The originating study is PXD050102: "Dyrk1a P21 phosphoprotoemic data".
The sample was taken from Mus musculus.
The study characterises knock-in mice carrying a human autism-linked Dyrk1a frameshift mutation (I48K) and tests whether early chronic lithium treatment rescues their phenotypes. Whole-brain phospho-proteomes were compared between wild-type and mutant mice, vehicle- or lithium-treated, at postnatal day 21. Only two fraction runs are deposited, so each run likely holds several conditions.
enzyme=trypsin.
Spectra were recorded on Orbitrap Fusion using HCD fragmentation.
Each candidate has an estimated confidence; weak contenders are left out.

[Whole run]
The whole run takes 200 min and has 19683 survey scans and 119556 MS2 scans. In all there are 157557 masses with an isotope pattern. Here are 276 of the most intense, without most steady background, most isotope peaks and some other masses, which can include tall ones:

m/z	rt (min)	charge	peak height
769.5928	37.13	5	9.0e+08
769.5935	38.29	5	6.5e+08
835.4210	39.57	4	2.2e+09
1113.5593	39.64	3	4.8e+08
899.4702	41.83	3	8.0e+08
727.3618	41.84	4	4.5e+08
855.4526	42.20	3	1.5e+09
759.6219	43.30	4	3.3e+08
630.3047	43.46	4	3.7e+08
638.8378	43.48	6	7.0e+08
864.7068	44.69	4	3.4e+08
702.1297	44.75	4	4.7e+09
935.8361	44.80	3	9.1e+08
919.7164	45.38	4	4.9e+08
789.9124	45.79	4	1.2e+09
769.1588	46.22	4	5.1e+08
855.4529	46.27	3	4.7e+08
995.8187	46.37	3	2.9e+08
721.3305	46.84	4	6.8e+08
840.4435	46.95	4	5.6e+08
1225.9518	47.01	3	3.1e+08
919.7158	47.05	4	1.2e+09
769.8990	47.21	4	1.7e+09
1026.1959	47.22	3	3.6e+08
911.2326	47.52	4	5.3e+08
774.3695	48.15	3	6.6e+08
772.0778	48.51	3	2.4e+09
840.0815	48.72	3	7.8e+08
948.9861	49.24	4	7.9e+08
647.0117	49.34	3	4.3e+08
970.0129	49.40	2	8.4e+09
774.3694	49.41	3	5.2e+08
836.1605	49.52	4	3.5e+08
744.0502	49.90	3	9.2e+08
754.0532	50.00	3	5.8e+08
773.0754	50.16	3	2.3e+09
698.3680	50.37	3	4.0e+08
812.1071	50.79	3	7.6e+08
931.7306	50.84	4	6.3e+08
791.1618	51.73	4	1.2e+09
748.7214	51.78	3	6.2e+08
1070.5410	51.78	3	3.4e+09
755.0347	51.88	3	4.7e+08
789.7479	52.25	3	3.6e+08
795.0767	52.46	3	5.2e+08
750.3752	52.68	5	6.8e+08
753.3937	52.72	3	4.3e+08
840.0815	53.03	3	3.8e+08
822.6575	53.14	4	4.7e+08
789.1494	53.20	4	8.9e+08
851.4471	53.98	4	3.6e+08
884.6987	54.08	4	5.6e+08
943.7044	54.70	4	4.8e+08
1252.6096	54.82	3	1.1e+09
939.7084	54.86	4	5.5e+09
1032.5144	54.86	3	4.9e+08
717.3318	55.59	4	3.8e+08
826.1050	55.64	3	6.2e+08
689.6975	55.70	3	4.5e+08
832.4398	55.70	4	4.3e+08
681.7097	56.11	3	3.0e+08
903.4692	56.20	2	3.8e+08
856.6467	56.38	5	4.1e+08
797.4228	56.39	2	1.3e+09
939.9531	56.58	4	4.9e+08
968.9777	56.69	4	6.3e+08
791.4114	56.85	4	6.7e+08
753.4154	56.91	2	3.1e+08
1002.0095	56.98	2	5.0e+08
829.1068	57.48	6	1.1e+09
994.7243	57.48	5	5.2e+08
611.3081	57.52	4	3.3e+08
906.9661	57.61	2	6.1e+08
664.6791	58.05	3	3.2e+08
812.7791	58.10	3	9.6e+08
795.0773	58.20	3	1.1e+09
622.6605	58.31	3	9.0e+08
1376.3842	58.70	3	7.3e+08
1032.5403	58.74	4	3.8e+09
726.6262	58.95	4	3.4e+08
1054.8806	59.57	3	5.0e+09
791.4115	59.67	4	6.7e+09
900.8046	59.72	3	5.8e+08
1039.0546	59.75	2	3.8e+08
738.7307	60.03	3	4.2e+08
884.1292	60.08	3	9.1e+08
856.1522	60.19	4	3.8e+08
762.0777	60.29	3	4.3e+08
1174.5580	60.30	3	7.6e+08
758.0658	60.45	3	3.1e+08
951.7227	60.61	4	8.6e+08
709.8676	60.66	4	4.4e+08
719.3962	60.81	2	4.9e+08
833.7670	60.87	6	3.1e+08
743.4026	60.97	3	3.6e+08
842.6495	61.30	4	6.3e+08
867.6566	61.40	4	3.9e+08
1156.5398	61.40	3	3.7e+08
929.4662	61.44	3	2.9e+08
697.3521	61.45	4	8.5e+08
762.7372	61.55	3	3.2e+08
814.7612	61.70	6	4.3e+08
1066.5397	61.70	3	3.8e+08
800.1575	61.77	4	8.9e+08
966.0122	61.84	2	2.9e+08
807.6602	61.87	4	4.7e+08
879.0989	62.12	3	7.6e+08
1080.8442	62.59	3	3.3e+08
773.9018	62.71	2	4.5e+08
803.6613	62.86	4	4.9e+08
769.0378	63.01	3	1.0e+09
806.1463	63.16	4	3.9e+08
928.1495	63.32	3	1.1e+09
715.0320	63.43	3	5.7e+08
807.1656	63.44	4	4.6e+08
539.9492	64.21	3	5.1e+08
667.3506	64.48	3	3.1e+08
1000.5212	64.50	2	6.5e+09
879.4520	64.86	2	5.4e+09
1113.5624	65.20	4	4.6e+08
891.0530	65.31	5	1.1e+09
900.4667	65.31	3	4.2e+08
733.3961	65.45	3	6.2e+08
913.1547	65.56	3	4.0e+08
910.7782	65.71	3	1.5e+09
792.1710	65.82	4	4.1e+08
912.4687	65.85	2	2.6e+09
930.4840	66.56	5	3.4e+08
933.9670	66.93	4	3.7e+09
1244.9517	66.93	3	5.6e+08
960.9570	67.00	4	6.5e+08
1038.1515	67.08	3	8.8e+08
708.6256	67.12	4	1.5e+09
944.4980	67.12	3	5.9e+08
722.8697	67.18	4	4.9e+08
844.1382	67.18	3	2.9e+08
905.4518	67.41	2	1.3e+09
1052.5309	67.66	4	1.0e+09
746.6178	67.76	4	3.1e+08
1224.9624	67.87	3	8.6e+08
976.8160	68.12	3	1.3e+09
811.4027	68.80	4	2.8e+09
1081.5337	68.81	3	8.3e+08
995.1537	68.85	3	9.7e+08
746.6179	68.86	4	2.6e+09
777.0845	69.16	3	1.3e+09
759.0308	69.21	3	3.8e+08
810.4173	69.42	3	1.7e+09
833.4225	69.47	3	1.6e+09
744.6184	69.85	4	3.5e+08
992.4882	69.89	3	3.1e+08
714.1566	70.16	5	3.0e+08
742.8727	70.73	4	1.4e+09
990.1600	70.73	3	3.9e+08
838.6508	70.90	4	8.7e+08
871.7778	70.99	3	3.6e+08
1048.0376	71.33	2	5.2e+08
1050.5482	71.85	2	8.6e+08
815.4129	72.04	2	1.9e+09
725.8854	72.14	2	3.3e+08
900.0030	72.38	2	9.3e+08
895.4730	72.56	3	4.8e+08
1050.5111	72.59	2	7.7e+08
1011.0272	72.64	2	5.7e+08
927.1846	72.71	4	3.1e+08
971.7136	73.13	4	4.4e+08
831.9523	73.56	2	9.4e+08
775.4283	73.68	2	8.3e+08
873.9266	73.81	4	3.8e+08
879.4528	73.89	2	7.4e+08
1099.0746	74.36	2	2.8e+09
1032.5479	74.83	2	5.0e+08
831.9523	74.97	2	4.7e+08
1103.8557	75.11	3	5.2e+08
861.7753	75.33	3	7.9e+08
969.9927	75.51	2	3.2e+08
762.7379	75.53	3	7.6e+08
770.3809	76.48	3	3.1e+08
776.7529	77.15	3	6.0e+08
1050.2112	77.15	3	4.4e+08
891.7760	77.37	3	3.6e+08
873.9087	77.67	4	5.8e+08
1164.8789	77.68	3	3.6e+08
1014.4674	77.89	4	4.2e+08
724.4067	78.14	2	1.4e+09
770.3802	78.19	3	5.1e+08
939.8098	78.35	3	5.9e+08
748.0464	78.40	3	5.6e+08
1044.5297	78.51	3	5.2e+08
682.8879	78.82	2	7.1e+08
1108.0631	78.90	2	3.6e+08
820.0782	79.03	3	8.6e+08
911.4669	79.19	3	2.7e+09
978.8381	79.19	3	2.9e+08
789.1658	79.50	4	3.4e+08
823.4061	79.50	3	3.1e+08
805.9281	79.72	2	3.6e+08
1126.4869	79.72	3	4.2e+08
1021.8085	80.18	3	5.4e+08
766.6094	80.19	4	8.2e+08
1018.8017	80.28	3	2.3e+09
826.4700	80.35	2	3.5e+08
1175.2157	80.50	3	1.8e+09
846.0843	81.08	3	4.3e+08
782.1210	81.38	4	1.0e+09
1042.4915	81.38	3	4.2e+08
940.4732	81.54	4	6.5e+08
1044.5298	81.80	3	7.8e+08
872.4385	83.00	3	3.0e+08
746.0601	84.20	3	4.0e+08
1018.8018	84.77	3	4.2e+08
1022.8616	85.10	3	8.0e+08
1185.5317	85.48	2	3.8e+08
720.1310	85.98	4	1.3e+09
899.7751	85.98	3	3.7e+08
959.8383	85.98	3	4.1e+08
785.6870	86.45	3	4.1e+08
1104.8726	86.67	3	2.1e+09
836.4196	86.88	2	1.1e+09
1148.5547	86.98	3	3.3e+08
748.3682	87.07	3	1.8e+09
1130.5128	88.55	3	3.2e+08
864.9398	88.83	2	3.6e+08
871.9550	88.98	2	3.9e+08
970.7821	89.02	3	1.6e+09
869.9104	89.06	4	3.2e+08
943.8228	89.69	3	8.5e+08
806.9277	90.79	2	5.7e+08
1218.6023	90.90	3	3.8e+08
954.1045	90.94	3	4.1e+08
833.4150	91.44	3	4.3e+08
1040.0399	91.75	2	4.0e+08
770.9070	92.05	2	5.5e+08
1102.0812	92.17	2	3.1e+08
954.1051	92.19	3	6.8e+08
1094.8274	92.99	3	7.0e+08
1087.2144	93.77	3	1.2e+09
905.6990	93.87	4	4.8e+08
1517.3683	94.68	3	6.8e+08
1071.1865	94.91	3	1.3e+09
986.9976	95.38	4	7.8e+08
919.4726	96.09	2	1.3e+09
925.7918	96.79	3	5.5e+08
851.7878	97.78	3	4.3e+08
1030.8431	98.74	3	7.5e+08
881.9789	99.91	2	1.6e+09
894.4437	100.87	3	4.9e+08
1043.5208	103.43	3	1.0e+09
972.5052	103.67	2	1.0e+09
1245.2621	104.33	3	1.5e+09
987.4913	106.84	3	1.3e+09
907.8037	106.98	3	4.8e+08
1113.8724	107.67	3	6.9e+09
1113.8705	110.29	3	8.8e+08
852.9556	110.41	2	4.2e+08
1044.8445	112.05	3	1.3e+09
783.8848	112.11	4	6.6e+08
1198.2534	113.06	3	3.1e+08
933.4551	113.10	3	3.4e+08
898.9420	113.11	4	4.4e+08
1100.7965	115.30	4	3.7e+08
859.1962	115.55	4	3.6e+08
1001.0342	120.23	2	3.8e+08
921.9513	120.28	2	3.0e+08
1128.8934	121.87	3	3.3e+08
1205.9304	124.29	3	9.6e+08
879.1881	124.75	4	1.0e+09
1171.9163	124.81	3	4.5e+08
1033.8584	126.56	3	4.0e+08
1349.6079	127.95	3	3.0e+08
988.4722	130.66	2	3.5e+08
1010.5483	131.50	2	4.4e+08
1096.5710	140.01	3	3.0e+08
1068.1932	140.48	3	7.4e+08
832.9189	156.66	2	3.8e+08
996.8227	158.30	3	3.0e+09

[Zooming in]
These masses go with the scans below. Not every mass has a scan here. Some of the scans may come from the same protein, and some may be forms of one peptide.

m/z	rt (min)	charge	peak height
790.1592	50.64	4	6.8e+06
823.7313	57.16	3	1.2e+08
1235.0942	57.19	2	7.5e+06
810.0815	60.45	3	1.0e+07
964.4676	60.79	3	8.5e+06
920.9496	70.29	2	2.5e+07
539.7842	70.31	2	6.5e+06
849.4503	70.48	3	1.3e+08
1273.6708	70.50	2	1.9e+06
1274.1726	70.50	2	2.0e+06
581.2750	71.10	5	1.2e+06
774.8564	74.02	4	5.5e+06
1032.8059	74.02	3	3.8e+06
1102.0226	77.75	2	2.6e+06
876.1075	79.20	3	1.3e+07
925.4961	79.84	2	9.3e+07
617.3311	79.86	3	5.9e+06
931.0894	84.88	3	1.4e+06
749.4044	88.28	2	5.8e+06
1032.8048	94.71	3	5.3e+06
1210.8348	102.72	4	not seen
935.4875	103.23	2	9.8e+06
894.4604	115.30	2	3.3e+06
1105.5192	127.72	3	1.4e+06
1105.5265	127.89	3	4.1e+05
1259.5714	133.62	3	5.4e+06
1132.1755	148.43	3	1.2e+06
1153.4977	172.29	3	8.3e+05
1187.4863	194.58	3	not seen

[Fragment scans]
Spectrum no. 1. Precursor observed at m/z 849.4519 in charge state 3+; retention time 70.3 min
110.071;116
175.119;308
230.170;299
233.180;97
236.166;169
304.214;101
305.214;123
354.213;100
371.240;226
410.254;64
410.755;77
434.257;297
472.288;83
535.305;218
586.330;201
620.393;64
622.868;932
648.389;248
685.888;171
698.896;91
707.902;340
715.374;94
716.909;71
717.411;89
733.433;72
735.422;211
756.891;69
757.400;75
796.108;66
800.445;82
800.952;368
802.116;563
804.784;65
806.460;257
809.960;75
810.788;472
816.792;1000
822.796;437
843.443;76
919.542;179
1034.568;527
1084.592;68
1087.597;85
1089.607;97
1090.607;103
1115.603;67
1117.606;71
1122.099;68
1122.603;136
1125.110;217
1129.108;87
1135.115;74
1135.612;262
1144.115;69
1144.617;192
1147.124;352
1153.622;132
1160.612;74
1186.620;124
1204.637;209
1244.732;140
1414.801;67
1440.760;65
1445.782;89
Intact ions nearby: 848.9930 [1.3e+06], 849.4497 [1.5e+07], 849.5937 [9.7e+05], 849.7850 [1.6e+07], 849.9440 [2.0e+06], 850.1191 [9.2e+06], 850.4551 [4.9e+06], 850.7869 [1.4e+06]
Sequence: [+304.2071]-ETISAIDTS[+79.9663]PK[+304.2071]ENTPVR (98%)
Source protein: Protein shisa-6 (Shisa6, Q3UH99)
Peaks accounted for:
precursor-98(3+)	816.792
y8(2+)	622.868
b7	1034.568
y10-98(2+)	707.902
y1	175.119
b1	434.257
b8	1135.612
b5	806.460
b3	648.389
y3	371.240
b2	535.305
b4	735.422
b9-98	1204.637
y5	586.330
b6	919.542
y8	1244.732
b16(2+)	1186.620
whole tag	305.214
y3-17	354.213
y6	715.374
b4-18	717.411
y4	472.288
precursor-18(3+)	843.443
y10(2+)+i	757.400
b8-18	1117.606
y10(2+)	756.891
y10-98	1414.801
a3	620.393

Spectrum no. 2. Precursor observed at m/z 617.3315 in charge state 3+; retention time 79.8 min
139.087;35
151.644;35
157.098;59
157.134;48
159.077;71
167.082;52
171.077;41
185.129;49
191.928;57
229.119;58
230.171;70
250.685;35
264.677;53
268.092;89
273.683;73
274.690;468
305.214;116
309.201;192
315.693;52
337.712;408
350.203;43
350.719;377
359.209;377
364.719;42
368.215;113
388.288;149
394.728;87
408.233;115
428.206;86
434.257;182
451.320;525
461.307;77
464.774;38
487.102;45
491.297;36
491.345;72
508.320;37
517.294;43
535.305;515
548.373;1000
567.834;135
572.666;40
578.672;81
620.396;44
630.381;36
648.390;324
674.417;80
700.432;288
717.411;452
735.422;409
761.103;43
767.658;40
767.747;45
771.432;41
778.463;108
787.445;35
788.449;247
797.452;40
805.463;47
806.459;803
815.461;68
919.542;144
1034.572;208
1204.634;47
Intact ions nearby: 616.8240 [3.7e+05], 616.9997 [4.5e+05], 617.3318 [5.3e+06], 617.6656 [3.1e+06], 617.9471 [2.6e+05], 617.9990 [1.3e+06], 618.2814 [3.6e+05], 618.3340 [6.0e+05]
Compared with scan 1, the neutral mass is about 696.36 Da lighter. Recurring here: that scan's b1, b2, b3, b4, b5, b6 and b7. Shifted by that mass, divided by the ion's charge: scan 1's y8 to 548.373 (y2 here), y8(2+) to 274.690 (y2(2+) here).
Sequence: [+304.2071]-ETISAIDTS[+79.9663]PK[+304.2071] (98%)
Source protein: Protein shisa-6 (Shisa6, Q3UH99)
Peaks accounted for:
y2	548.373
b5	806.459
y1	451.320
b2	535.305
y2(2+)	274.690
b4-18	717.411
b4	735.422
b3	648.390
b5-18	788.449
b7	1034.572
y3-98(2+)	309.201
b1	434.257
b6	919.542
whole tag	305.214
a5	778.463
internal SA	159.077
internal ID	229.119
internal AI	185.129
internal AI-28	157.134
b9-98	1204.634
a3	620.396
b2-18	517.294
b3-18	630.381

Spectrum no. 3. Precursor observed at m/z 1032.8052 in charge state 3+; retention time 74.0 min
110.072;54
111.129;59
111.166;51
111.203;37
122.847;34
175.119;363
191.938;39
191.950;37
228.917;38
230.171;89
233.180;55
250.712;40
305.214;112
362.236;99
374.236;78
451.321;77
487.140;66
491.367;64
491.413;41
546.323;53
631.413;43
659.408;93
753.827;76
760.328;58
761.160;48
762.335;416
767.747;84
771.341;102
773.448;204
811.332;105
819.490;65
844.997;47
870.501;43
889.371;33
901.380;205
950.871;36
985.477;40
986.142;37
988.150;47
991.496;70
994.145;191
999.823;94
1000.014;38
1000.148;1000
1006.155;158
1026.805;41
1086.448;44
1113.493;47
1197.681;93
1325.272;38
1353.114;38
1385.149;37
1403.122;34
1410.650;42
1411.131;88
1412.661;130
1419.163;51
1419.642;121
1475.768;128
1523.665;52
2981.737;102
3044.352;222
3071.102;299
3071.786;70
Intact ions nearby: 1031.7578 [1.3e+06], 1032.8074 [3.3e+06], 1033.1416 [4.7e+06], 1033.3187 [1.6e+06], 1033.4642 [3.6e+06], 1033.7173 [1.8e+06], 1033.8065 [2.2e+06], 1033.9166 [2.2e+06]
Sequence: [+304.2071]-GPSLNPVLDYDHGSRS[+79.9663]QESGYYDR (85%) / [+304.2071]-GPSLNPVLDYDHGS[+79.9663]RSQESGYYDR (15%)
Source protein: Matrin-3 (Matr3, Q8K310)
Peaks accounted for (top candidate):
precursor-98(3+)	1000.148
y13-98(2+)	762.335
y1	175.119
y15-98(2+)	901.380
b5	773.448
b23-98(2+)	1412.661
b11	1475.768
whole tag	305.214
y13(2+)	811.332
b1	362.236
b4	659.408
b9	1197.681
b16-98(2+)	991.496
y6	760.328
Imm-H	110.072
b3	546.323
y13-98	1523.665
y19-98(2+)	1113.493
y9-98	1086.448
b6	870.501
a4	631.413
precursor-18(3+)	1026.805
y7	889.371

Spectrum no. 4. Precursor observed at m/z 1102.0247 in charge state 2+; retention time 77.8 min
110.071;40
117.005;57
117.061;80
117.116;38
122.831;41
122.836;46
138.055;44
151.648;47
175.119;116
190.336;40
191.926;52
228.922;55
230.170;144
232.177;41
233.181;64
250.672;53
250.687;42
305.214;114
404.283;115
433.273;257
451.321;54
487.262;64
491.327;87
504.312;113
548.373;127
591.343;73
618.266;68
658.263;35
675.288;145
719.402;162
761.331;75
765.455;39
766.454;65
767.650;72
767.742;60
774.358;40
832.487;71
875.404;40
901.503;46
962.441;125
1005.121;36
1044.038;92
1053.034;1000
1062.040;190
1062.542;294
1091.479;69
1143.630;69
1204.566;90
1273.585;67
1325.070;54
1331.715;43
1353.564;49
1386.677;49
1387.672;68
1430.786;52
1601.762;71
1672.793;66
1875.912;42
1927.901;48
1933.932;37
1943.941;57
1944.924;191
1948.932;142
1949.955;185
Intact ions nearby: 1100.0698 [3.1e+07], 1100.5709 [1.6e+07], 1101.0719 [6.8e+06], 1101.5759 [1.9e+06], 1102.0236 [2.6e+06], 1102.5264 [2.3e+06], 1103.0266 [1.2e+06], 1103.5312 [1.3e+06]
Sequence: [+304.2071]-QASQLS[+79.9663]LESTVGPC[+57.0215]GER (99%)
Source protein: Regulating synaptic membrane exocytosis protein 4 (Rims4, P60191)
Peaks accounted for:
precursor-98(2+)	1053.034
b1	433.273
b4	719.402
y6	675.288
y9	962.441
y1	175.119
whole tag	305.214
b2	504.312
y11	1204.566
b3	591.343
b5	832.487
y15-98	1601.762
y10	1091.479
b8-98	1143.630
y5	618.266
y13-98+i	1387.672
y12-98	1273.585
y16-98	1672.793
b11-98	1430.786
y13-98	1386.677
y12-18	1353.564
b6-98	901.503
b10-98	1331.715
y7	774.358
y8	875.404
y6-17	658.263

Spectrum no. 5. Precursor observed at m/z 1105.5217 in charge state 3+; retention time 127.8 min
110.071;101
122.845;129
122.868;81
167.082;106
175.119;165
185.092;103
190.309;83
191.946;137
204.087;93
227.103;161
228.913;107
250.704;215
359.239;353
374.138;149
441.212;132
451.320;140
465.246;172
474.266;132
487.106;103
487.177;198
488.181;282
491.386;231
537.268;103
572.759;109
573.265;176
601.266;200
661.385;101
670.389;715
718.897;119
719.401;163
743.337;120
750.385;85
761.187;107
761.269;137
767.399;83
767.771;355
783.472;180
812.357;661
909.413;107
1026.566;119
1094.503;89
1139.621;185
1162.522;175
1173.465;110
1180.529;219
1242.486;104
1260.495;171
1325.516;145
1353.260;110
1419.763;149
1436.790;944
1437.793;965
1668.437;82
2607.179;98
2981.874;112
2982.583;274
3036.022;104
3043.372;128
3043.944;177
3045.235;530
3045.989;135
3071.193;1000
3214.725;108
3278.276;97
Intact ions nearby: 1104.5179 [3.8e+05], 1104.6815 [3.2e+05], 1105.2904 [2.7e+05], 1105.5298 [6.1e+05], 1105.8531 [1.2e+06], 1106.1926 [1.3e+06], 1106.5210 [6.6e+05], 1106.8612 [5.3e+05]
Sequence: [+304.2071]-C[+57.0215]YDS[+79.9663]PPSSPEM[+15.9949]NIPSLNNQLPVDAIR (90%)
Source protein: Protein PALS2 (Pals2, Q9JLB0)
Peaks accounted for:
y13+i	1437.793
y13	1436.790
y6	670.389
b4-98	812.357
y3	359.239
internal PEM[+15.9949]N	488.181
b8-98	1180.529
internal PEM[+15.9949]NI	601.266
y10	1139.621
y7	783.472
b1	465.246
b8-18	1260.495
y1	175.119
y13(2+)+i	719.401
internal PEM[+15.9949]	374.138
y13-17	1419.763
y4	474.266
b3	743.337
y13(2+)	718.897
b7-18	1173.465
b5-98	909.413

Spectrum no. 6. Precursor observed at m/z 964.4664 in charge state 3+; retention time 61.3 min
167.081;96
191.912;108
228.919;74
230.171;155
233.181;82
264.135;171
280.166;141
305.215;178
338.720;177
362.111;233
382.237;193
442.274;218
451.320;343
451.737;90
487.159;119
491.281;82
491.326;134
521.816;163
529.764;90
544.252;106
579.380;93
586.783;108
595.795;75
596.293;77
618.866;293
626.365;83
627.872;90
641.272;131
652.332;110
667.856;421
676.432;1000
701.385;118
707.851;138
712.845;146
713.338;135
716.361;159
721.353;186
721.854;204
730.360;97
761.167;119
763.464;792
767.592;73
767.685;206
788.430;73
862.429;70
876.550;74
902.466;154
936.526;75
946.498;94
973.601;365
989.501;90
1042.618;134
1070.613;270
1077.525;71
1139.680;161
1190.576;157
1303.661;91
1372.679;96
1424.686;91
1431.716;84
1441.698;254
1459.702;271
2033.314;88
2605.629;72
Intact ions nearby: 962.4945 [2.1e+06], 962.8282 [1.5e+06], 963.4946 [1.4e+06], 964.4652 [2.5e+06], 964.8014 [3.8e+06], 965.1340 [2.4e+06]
Sequence: [+304.2071]-HSTASNSSNLSS[+79.9663]PPS[+79.9663]PISPQK[+304.2071] (80%) / [+304.2071]-HSTASNSSNLS[+79.9663]SPPS[+79.9663]PISPQK[+304.2071] (20%)
Source protein: Serine/threonine-protein kinase MRCK alpha (Cdc42bpa, Q3UU96)
Peaks accounted for (top candidate):
y3	676.432
y4	763.464
y9(2+)	667.856
y6	973.601
y1	451.320
y9-98(2+)	618.866
b12-98	1459.702
internal S[+79.9663]PP	362.111
b1	442.274
y4(2+)	382.237
whole tag	305.215
y3(2+)	338.720
y7-98(2+)	521.816
y8-98	1139.680
b9	1190.576
b6	902.466
y7-98	1042.618
b4	701.385
b10(2+)	652.332
b9-18(2+)	586.783
b12-98(2+)	730.360
b11-18	1372.679
y2	579.380
b10	1303.661
b6(2+)	451.737
b7	989.501
b8-18(2+)	529.764
b9(2+)+i	596.293
b9(2+)	595.795
y5	876.550
b5	788.430

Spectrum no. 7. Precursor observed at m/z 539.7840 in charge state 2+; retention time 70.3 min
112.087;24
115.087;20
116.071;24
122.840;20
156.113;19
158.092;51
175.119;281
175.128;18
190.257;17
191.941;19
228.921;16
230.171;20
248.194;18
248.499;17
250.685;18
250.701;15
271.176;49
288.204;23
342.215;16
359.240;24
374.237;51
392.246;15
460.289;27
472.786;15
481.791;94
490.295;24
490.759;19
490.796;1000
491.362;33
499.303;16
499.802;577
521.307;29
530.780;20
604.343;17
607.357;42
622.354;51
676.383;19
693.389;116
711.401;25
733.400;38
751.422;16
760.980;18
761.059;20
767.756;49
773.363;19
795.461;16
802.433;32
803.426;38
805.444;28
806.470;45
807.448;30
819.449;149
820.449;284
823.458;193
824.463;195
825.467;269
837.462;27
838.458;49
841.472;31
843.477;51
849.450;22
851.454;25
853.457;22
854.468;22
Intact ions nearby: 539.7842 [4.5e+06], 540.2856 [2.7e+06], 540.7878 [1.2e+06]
Sequence: no peptide assigned

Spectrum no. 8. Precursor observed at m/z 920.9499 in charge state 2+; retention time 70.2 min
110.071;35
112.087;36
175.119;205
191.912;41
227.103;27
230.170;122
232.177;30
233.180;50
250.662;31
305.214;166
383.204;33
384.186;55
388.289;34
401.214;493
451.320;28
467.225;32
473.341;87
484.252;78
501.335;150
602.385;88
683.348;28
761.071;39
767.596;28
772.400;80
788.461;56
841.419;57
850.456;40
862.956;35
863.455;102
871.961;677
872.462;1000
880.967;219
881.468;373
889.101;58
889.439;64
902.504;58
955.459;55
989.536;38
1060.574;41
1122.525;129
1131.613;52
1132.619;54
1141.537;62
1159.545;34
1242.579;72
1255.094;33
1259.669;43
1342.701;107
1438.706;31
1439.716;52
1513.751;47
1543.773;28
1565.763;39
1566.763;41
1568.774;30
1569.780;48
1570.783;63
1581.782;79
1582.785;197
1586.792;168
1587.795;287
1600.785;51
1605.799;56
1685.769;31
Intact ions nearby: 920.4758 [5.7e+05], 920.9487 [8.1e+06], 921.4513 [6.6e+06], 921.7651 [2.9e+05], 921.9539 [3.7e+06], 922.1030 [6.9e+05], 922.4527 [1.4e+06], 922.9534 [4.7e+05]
Sequence: [+304.2071]-PVTWNSAAQT[+79.9663]PER (99%)
Source protein: Raftlin-2 (Rftn2, Q8CHX7)
Peaks accounted for:
precursor-98(2+)+i	872.462
precursor-98(2+)	871.961
y3	401.214
y1	175.119
whole tag	305.214
b2	501.335
b10-98	1342.701
b3	602.385
a2	473.341
y4-98	484.252
y11-98	1242.579
y10-98	1141.537
b5	902.504
y8-98	841.419
b4	788.461
y3-17	384.186
y9-98	955.459
b8+i	1132.619
b8	1131.613
b9	1259.669
b7	1060.574
b6	989.536
Imm-R-17	112.087
y3-18	383.204
y6-98	683.348

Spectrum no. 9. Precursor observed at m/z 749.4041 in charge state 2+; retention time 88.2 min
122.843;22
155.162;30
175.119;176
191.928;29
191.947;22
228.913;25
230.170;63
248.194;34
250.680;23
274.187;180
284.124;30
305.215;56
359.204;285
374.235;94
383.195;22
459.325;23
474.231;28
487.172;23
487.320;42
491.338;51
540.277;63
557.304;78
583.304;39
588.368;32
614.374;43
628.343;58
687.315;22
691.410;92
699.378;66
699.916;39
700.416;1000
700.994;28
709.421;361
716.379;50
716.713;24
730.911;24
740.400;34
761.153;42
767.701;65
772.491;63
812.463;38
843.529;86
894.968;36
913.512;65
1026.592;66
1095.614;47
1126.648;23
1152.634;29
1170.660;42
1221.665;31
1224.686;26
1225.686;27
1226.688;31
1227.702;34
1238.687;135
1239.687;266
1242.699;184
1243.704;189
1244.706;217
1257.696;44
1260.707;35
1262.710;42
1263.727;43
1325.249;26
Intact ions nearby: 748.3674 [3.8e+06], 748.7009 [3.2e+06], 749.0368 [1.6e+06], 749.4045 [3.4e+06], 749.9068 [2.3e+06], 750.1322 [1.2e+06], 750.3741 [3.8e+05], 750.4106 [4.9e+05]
Sequence: [+304.2071]-S[+79.9663]LTLAAPGEVR (99%)
Source protein: Potassium voltage-gated channel subfamily A member 6 (Kcna6, Q61923)
Peaks accounted for:
precursor-98(2+)	700.416
y2	274.187
y1	175.119
b6-98	843.529
y5	557.304
y7	699.378
y10	1026.592
y9	913.512
y5-17	540.277
b5-98	772.491
y6	628.343
whole tag	305.215
b2-98	487.320
y8	812.463
precursor-18(2+)	740.400
b3-98	588.368
internal PGE	284.124
b9-98	1126.648
internal PGEV	383.195

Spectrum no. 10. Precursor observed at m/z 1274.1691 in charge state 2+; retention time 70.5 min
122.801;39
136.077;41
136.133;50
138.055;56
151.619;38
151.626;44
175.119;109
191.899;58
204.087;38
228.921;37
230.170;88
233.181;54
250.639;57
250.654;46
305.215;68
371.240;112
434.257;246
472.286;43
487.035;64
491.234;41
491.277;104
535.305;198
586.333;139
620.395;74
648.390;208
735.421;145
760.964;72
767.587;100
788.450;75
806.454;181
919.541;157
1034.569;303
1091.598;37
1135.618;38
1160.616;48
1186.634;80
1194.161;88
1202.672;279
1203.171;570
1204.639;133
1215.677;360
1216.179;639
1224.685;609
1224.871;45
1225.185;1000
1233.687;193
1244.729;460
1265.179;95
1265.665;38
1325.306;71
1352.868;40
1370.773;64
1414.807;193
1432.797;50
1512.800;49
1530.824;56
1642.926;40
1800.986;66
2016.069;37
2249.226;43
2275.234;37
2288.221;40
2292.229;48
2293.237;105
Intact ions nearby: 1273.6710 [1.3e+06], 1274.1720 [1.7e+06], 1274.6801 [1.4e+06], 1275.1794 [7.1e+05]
Sequence: [+304.2071]-ETISAIDTS[+79.9663]PK[+304.2071]ENTPVR as its M+1 isotope (99%)
Source protein: Protein shisa-6 (Shisa6, Q3UH99)
Peaks accounted for:
precursor-98(2+)+i	1225.185
precursor-98(2+)	1224.685
y8	1244.729
b7	1034.569
b1	434.257
b3	648.390
b2	535.305
y10-98	1414.807
b5	806.454
b6	919.541
b4	735.421
y5	586.333
b9-98	1204.639
y3	371.240
y1	175.119
b5-18	788.450
a3	620.395
whole tag	305.215
y14-98	1800.986
y4	472.286
b8	1135.618

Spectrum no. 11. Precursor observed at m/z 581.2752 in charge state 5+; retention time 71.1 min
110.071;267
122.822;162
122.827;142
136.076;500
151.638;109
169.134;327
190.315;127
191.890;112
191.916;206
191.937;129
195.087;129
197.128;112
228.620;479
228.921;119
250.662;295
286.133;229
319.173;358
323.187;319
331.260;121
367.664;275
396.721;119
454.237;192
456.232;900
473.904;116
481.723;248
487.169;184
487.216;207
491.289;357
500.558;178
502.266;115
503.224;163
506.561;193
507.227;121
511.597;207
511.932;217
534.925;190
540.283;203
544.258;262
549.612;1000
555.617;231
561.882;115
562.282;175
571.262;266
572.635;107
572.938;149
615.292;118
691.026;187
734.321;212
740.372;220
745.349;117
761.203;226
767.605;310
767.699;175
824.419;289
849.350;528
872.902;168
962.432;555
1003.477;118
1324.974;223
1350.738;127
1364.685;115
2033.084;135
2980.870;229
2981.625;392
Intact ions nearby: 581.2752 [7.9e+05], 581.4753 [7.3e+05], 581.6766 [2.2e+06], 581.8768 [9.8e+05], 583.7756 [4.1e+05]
Sequence: [+304.2071]-RDS[+79.9663]FDDRGPSLNPVLDYDHGSR (99%)
Source protein: Matrin-3 (Matr3, Q8K310)
Peaks accounted for:
y4	456.232
y8	962.432
y7	849.350
Imm-Y	136.076
y4(2+)	228.620
y3	319.173
internal PV-28	169.134
b3-98(2+)	323.187
y6(2+)	367.664
Imm-H	110.071
y5	571.262
b11(3+)	544.258
y8(2+)	481.723
y5(2+)	286.133
y6	734.321
b10(3+)	506.561
b5-98(2+)	454.237
b12(2+)	872.902
b5(2+)	503.224
internal HG	195.087
b4-98(2+)	396.721
internal PV	197.128

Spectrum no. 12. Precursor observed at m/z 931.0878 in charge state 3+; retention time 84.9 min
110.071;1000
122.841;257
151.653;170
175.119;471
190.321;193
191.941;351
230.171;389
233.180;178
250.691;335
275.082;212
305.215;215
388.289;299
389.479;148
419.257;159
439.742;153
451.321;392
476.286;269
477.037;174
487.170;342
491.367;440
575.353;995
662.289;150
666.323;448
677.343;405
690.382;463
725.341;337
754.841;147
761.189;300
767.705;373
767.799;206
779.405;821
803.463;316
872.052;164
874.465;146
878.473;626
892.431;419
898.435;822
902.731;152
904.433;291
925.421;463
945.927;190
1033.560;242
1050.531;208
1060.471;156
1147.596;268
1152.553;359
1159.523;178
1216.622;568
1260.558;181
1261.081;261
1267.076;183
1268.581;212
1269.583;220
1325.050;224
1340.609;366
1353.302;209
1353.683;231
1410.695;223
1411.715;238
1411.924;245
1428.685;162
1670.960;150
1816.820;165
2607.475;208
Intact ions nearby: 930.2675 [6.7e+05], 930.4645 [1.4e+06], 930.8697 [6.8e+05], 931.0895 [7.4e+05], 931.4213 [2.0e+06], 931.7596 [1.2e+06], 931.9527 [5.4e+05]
Sequence: [+304.2071]-NSC[+57.0215]IVC[+57.0215]NMGHS[+79.9663]NTEIDVTSLR (99%)
Source protein: S-adenosylhomocysteine hydrolase-like protein 1 (Ahcyl1, Q80SW1)
Peaks accounted for:
Imm-H	110.071
y5	575.353
precursor-98(3+)	898.435
b4	779.405
b5	878.473
y11-98	1216.622
y1	175.119
precursor-17(3+)	925.421
y6	690.382
b3	666.323
y12-98(2+)	677.343
b9	1340.609
b7	1152.553
y7	803.463
y4	476.286
y10	1147.596
y9	1033.560
y12-98	1353.683
y13-98	1410.695
whole tag	305.215
internal C[+57.0215]N	275.082
b1	419.257
y13(2+)	754.841

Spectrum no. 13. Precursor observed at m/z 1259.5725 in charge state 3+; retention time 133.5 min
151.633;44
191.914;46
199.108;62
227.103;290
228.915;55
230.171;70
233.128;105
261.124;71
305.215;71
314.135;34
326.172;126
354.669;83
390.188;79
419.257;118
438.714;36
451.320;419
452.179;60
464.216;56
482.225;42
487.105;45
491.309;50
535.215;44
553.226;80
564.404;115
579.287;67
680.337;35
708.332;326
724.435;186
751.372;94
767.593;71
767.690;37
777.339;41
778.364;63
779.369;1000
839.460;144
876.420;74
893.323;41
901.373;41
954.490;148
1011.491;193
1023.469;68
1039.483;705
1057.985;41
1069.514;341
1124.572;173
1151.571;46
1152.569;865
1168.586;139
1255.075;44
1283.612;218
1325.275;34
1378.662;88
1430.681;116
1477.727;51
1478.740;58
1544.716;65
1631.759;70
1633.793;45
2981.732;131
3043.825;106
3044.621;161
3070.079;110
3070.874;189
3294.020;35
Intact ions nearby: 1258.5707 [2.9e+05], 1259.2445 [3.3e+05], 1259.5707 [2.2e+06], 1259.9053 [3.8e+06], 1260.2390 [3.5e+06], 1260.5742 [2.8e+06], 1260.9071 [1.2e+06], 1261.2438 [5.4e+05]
Sequence: [+304.2071]-NC[+57.0215]EAPYIPEVSS[+79.9663]PTDTSNFDVDDDC[+57.0215]LK[+304.2071] (90%) / [+304.2071]-NC[+57.0215]EAPYIPEVS[+79.9663]SPTDTSNFDVDDDC[+57.0215]LK[+304.2071] (5%)
Source protein: Serine/threonine-protein kinase MRCK alpha (Cdc42bpa, Q3UU96)
Peaks accounted for (top candidate):
b4	779.369
b7	1152.569
b6	1039.483
y1	451.320
y6	1069.514
b3	708.332
internal PE	227.103
y8	1283.612
a6	1011.491
y3	724.435
a7	1124.572
y5	954.490
y4	839.460
y7	1168.586
internal PEV	326.172
b1	419.257
y9	1430.681
y2	564.404
internal PY-28	233.128
a4	751.372
b9	1378.662
b5	876.420
internal PY	261.124
whole tag	305.215
y11	1631.759
y15(2+)	1023.469
b2	579.287
y10	1544.716
internal PT	199.108
b10+i	1478.740
b10	1477.727
b12-98	1633.793
y16-98(2+)	1057.985
a3	680.337
internal PTD	314.135

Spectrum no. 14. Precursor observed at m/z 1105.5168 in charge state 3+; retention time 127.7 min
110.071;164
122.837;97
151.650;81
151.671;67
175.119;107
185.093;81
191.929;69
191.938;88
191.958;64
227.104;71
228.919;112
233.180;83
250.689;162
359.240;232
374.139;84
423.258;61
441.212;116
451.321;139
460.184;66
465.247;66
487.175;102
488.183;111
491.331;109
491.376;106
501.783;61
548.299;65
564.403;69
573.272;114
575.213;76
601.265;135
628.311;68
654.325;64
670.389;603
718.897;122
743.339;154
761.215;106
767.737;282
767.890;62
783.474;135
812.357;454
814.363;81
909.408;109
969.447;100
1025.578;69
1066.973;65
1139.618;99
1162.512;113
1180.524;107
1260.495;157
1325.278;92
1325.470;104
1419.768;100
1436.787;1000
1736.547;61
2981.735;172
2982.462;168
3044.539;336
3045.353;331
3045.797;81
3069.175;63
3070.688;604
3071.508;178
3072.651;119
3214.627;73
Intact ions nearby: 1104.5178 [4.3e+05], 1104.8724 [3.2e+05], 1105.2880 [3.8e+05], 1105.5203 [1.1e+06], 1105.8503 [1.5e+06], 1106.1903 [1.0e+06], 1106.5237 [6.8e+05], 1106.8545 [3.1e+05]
Same precursor as scan 5 and at about the same time. Recurring here: scan 5's b3, y1, y3, y6, y7, y10, y13 and y13(2+).
Sequence: [+304.2071]-C[+57.0215]YDS[+79.9663]PPSSPEM[+15.9949]NIPSLNNQLPVDAIR (95%)
Source protein: Protein PALS2 (Pals2, Q9JLB0)
Peaks accounted for:
y13	1436.787
y6	670.389
b4-98	812.357
y3	359.240
b8-18	1260.495
b3	743.339
y7	783.474
internal PEM[+15.9949]NI	601.265
y13(2+)	718.897
internal PEM[+15.9949]N	488.183
b5-98	909.408
y1	175.119
b8-98	1180.524
y13-17	1419.768
y10	1139.618
internal PEM[+15.9949]	374.139
y9	1025.578
b2	628.311
b1	465.247
internal PSLNNQ	654.325

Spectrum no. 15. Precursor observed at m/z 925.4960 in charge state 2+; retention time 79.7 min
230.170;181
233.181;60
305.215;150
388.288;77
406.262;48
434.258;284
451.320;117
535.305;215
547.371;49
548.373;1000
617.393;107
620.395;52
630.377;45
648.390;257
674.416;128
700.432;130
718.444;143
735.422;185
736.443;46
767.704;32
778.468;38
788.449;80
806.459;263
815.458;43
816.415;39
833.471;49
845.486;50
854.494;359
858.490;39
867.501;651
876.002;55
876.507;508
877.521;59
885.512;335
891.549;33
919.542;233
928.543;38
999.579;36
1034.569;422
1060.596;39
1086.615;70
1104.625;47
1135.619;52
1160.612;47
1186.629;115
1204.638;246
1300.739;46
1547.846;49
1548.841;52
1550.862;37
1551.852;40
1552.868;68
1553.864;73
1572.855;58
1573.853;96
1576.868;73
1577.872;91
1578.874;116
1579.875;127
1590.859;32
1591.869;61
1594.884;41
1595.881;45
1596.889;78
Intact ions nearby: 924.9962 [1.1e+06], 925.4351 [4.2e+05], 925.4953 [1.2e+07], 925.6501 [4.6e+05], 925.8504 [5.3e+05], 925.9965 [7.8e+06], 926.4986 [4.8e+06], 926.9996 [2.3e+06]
The same neutral mass as scan 2, at another charge and at about the same time. Recurring here: that scan's b2, b3, b4, b5, b6, b7, y1 and y2.
Sequence: [+304.2071]-ETISAIDTS[+79.9663]PK[+304.2071] (99%)
Source protein: Protein shisa-6 (Shisa6, Q3UH99)
Peaks accounted for:
y2	548.373
precursor-98(2+)	876.507
b7	1034.569
b1	434.258
b5	806.459
b3	648.390
b9-98	1204.638
b6	919.542
b2	535.305
b4	735.422
whole tag	305.215
y4-98	718.444
y1	451.320
y3-98	617.393
b5-18	788.449
a3	620.395
b8	1135.619
y5-98	833.471
a1	406.262
y8-98	1104.625
b3-18	630.377
y4	816.415
a5	778.468
a6	891.549

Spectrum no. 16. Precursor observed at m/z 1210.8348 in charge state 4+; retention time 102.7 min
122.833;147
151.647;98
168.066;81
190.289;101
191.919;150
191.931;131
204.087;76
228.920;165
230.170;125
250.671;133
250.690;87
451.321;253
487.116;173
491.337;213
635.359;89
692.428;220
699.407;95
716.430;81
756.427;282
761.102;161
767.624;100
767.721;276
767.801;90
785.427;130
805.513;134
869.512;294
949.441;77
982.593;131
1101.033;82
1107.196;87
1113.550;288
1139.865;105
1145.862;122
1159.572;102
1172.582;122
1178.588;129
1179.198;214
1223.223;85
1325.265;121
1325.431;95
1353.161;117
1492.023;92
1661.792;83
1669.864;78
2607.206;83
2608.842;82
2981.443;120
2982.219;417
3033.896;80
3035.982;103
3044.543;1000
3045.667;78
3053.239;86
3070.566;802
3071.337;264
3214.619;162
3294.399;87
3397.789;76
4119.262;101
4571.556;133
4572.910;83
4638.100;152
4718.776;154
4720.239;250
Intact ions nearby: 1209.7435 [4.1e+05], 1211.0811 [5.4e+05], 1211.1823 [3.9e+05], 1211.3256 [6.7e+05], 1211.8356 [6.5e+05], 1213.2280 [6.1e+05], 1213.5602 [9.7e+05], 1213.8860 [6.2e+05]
Sequence: not identified

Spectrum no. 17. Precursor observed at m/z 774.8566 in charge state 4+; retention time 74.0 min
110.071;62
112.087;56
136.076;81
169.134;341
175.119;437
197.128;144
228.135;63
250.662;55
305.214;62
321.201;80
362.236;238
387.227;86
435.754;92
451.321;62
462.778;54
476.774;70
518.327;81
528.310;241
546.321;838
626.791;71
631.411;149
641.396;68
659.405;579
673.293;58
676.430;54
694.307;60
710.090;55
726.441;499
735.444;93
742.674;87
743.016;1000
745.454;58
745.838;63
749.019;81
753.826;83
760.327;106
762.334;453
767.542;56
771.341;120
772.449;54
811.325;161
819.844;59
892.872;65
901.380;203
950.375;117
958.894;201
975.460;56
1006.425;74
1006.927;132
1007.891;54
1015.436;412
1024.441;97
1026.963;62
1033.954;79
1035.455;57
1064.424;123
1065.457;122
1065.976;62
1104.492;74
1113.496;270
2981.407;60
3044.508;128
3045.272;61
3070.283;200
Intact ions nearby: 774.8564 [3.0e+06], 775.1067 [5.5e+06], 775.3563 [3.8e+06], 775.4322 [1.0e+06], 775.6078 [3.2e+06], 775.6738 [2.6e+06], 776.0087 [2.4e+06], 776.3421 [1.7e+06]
Same neutral mass as scan 3, at another charge and at about the same time. A modification may sit on another residue here, which would move the fragments between the two sites. Shared peaks include that scan's b1, b3, b4, y1, y6 and y13(2+).
Sequence: [+304.2071]-GPSLNPVLDYDHGS[+79.9663]RSQESGYYDR (50%) / [+304.2071]-GPSLNPVLDYDHGSRS[+79.9663]QESGYYDR (45%)
Source protein: Matrin-3 (Matr3, Q8K310)
Peaks accounted for (top candidate):
b3	546.321
b4	659.405
y13-98(2+)	762.334
y1	175.119
y17-98(2+)	1015.436
internal PV-28	169.134
y19-98(2+)	1113.496
b3-18	528.310
b1	362.236
y15-98(2+)	901.380
y16-98(2+)	958.894
y13(2+)	811.325
a4	631.411
internal PV	197.128
y17(2+)	1064.424
y15(2+)	950.375
y6	760.327
a3	518.327
Imm-Y	136.076
b4-18	641.396
internal LN	228.135
Imm-H	110.071
whole tag	305.214
y14-98(2+)	819.844
y5	673.293
Imm-R-17	112.087
y16(2+)	1007.891

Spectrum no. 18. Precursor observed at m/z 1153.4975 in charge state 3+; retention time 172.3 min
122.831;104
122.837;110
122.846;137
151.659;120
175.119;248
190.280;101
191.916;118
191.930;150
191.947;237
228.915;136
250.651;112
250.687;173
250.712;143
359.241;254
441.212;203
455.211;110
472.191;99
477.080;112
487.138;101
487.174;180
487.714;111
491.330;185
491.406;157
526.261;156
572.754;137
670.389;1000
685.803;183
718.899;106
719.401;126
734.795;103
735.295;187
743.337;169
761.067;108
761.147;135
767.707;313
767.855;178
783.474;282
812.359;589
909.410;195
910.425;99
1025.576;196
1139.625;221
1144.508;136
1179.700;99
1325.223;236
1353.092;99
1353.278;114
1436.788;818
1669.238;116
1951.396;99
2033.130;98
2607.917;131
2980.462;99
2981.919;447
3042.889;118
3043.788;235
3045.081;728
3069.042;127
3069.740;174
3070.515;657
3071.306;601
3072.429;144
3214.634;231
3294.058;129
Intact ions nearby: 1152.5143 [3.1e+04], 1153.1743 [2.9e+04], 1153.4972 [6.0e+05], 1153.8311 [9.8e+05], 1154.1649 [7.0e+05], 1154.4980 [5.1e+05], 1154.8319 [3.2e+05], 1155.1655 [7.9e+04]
Compared with scan 5, the neutral mass is about 143.93 Da heavier. The peaks in common include that scan's b3, y1, y3, y6, y7, y10, y13 and y13(2+).
Sequence: [+304.2071]-C[+57.0215]YDS[+79.9663]PPS[+79.9663]S[+79.9663]PEMNIPSLNNQLPVDAIR (90%)
Source protein: Protein PALS2 (Pals2, Q9JLB0)
Peaks accounted for:
y6	670.389
y13	1436.788
b4-98	812.359
y7	783.474
y3	359.241
y1	175.119
y10	1139.625
y9	1025.576
b5-98	909.410
b3	743.337
internal PSLNN	526.261
y13(2+)+i	719.401
y13(2+)	718.899

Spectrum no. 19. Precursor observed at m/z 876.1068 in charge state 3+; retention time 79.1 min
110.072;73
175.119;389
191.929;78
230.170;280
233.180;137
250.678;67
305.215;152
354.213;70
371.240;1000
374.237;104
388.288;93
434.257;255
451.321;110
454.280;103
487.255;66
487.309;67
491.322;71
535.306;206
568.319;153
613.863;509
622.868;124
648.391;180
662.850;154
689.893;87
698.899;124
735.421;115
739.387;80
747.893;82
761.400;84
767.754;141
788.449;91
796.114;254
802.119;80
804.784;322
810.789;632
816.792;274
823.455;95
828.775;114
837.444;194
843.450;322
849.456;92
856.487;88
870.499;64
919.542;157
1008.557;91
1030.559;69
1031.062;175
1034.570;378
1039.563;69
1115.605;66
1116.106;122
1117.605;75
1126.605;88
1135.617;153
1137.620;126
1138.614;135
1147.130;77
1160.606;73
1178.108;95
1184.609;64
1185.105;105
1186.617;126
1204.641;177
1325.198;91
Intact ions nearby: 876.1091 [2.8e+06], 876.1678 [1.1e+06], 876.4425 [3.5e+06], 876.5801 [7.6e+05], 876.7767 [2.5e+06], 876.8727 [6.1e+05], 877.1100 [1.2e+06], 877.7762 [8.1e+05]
Relative to scan 1, this peptide measures about 79.96 Da heavier. Shared peaks include that scan's b2, b3, b4, b6, b7, b8, y1 and y3. Moved by the same mass, divided by the ion's charge: that scan's y8(2+) to 662.850.
Sequence: [+304.2071]-ETISAIDTS[+79.9663]PK[+304.2071]ENT[+79.9663]PVR (80%) / [+304.2071]-ETISAIDT[+79.9663]SPK[+304.2071]ENT[+79.9663]PVR (20%)
Source protein: Protein shisa-6 (Shisa6, Q3UH99)
Peaks accounted for (top candidate):
y3	371.240
y8-98(2+)	613.863
y1	175.119
b7	1034.570
precursor-98(3+)	843.450
b1	434.257
b2	535.306
b3	648.391
b9-98	1204.641
b6	919.542
y8(2+)	662.850
y5-98	568.319
b8	1135.617
whole tag	305.215
b4	735.421
y4-98	454.280
b5-18	788.449
y10-98(2+)	747.893
b8-18	1117.605
y3-17	354.213

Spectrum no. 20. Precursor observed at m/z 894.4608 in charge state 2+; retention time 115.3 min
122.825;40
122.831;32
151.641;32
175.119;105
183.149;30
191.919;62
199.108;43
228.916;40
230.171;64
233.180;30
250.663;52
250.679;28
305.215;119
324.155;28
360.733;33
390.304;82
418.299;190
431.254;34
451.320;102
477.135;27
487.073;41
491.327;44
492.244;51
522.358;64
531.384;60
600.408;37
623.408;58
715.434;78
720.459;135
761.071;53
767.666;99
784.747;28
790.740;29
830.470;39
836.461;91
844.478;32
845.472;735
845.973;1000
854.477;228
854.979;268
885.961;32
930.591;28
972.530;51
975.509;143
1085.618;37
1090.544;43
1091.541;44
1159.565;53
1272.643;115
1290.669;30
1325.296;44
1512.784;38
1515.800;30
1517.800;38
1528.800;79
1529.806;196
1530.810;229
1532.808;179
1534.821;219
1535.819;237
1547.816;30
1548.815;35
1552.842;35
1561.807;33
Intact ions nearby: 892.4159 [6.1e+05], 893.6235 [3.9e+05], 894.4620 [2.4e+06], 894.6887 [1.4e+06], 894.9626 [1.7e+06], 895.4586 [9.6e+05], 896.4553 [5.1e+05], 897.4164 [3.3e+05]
Sequence: [+304.2071]-ILS[+79.9663]DEQLLSTER (99%)
Source protein: Protein shisa-6 (Shisa6, Q3UH99)
Peaks accounted for:
precursor-98(2+)+i	845.973
precursor-98(2+)	845.472
b1	418.299
y8	975.509
whole tag	305.215
y11-98	1272.643
y1	175.119
a1	390.304
b4-98	715.434
b2	531.384
y10-98	1159.565
y4	492.244
b6-98	972.530
y9+i	1091.541
y9	1090.544
b3-98	600.408
b7-98	1085.618
b5-98	844.478
precursor-17(2+)	885.961
b11-98	1515.800

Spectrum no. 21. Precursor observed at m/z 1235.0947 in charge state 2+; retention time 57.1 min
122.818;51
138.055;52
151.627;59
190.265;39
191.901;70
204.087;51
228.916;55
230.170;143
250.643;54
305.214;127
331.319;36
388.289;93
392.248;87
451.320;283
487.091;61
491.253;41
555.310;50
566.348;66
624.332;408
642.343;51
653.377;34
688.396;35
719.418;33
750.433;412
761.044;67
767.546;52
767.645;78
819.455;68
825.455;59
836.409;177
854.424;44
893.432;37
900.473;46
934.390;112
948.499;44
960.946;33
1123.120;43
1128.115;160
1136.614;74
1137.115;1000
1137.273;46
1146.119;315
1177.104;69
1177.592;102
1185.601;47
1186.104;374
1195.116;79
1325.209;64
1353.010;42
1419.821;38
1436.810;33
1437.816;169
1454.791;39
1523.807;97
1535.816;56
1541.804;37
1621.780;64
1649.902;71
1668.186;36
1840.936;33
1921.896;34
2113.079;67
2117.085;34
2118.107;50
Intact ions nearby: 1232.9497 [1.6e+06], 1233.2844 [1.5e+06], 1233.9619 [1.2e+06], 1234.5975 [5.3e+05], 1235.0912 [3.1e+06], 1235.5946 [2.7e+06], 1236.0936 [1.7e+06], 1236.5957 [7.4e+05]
Sequence: [+304.2071]-SYS[+79.9663]PDGK[+304.2071]ES[+79.9663]PSDK[+304.2071] (99%)
Source protein: Matrin-3 (Matr3, Q8K310)
Peaks accounted for:
y4	750.433
b3-98	624.332
precursor-98(2+)	1186.104
y1	451.320
b5-98	836.409
y8-98	1437.816
whole tag	305.214
b5	934.390
b1	392.248
y10-98	1649.902
y5-98	819.455
y2	566.348
b9-98	1621.780
y10-98(2+)	825.455
b2	555.310
y6-98	948.499
b8-98	1454.791
b6-98	893.432
y3	653.377
y8-98(2+)	719.418
b12-98(2+)	960.946

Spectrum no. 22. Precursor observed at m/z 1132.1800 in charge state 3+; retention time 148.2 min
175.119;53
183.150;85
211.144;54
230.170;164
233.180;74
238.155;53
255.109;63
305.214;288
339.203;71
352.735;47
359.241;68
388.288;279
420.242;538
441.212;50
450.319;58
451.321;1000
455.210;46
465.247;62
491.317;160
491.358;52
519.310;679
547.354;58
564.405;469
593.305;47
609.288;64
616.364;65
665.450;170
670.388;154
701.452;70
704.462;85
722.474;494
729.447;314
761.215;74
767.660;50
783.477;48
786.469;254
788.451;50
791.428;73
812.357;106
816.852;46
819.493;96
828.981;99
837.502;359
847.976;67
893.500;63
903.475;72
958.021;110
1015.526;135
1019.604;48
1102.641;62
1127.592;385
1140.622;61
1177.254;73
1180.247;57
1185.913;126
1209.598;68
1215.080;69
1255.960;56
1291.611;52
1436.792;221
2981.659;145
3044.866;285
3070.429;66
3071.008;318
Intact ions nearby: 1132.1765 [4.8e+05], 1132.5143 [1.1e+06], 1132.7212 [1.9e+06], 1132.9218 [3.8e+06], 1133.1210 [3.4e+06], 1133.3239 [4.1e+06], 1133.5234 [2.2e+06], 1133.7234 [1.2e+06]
Against scan 5, the neutral mass is about 79.97 Da heavier. Recurring here: that scan's b1, y1, y3, y6, y7 and y13.
Sequence: [+304.2071]-C[+57.0215]YDS[+79.9663]PPSS[+79.9663]PEM[+15.9949]NIPSLNNQLPVDAIR (75%) / [+304.2071]-C[+57.0215]YDS[+79.9663]PPS[+79.9663]SPEM[+15.9949]NIPSLNNQLPVDAIR (15%)
Source protein: Protein PALS2 (Pals2, Q9JLB0)
Peaks accounted for (top candidate):
whole tag	305.214
y13	1436.792
y6	670.388
b4-98	812.357
y3	359.241
b1	465.247
y1	175.119
y7	783.477

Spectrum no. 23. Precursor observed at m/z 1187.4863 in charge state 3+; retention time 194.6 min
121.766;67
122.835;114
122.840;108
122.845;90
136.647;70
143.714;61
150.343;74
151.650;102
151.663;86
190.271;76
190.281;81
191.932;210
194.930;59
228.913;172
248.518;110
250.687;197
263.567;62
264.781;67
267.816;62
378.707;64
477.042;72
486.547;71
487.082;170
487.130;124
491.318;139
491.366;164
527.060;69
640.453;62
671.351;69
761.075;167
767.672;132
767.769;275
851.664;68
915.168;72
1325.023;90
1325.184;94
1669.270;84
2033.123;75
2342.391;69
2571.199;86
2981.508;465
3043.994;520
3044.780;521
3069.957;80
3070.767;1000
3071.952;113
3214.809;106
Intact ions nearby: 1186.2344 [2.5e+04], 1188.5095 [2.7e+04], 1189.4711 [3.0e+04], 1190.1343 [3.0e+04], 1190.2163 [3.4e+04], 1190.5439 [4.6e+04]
Sequence: no reliable match

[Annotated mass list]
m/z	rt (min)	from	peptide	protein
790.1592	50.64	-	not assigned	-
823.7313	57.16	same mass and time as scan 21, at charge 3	[+304.2071]-SYS[+79.9663]PDGK[+304.2071]ES[+79.9663]PSDK[+304.2071]	Matr3
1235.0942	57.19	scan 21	[+304.2071]-SYS[+79.9663]PDGK[+304.2071]ES[+79.9663]PSDK[+304.2071]	Matr3
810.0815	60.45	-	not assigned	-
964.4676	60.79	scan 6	[+304.2071]-HSTASNSSNLSS[+79.9663]PPS[+79.9663]PISPQK[+304.2071] (site uncertain)	Cdc42bpa
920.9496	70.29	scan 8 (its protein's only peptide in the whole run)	[+304.2071]-PVTWNSAAQT[+79.9663]PER	Rftn2 (rests on one peptide)
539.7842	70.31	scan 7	not assigned	-
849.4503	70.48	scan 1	[+304.2071]-ETISAIDTS[+79.9663]PK[+304.2071]ENTPVR	Shisa6
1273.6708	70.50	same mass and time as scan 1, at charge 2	[+304.2071]-ETISAIDTS[+79.9663]PK[+304.2071]ENTPVR	Shisa6
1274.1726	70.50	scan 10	[+304.2071]-ETISAIDTS[+79.9663]PK[+304.2071]ENTPVR as its M+1 isotope	Shisa6
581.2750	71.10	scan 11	[+304.2071]-RDS[+79.9663]FDDRGPSLNPVLDYDHGSR	Matr3
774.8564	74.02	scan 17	[+304.2071]-GPSLNPVLDYDHGS[+79.9663]RSQESGYYDR (site uncertain)	Matr3
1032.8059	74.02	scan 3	[+304.2071]-GPSLNPVLDYDHGSRS[+79.9663]QESGYYDR (site uncertain)	Matr3
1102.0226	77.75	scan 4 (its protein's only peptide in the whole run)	[+304.2071]-QASQLS[+79.9663]LESTVGPC[+57.0215]GER	Rims4 (rests on one peptide)
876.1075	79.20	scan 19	[+304.2071]-ETISAIDTS[+79.9663]PK[+304.2071]ENT[+79.9663]PVR (site uncertain)	Shisa6
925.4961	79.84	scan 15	[+304.2071]-ETISAIDTS[+79.9663]PK[+304.2071]	Shisa6
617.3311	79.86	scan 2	[+304.2071]-ETISAIDTS[+79.9663]PK[+304.2071]	Shisa6
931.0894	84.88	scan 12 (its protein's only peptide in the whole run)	[+304.2071]-NSC[+57.0215]IVC[+57.0215]NMGHS[+79.9663]NTEIDVTSLR	Ahcyl1 (rests on one peptide)
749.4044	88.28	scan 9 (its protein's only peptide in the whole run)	[+304.2071]-S[+79.9663]LTLAAPGEVR	Kcna6 (rests on one peptide)
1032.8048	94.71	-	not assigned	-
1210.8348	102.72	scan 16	not assigned	-
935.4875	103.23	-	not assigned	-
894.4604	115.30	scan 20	[+304.2071]-ILS[+79.9663]DEQLLSTER	Shisa6
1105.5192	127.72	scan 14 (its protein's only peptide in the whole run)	[+304.2071]-C[+57.0215]YDS[+79.9663]PPSSPEM[+15.9949]NIPSLNNQLPVDAIR	Pals2 (rests on one peptide)
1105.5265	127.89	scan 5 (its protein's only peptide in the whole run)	[+304.2071]-C[+57.0215]YDS[+79.9663]PPSSPEM[+15.9949]NIPSLNNQLPVDAIR	Pals2 (rests on one peptide)
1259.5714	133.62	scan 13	[+304.2071]-NC[+57.0215]EAPYIPEVSS[+79.9663]PTDTSNFDVDDDC[+57.0215]LK[+304.2071] (site uncertain)	Cdc42bpa
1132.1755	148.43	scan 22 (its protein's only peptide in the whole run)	[+304.2071]-C[+57.0215]YDS[+79.9663]PPSS[+79.9663]PEM[+15.9949]NIPSLNNQLPVDAIR (site uncertain)	Pals2 (rests on one peptide)
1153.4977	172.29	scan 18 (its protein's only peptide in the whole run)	[+304.2071]-C[+57.0215]YDS[+79.9663]PPS[+79.9663]S[+79.9663]PEMNIPSLNNQLPVDAIR	Pals2 (rests on one peptide)
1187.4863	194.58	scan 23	not assigned	-

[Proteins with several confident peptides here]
- Scans 1, 2, 10, 15, 19 and 20: 3 peptides of Protein shisa-6 (Shisa6, Q3UH99). These scans cover residues 239-255 and 414-425 of its 525 residues.
- Scans 3, 11, 17 and 21: 3 peptides of Matrin-3 (Matr3, Q8K310). These scans cover residues 186-216 and 596-608 of its 846 residues.
- Scans 6 and 13: 2 peptides of Serine/threonine-protein kinase MRCK alpha (Cdc42bpa, Q3UU96). These scans cover residues 353-379 and 1683-1703 of its 1719 residues.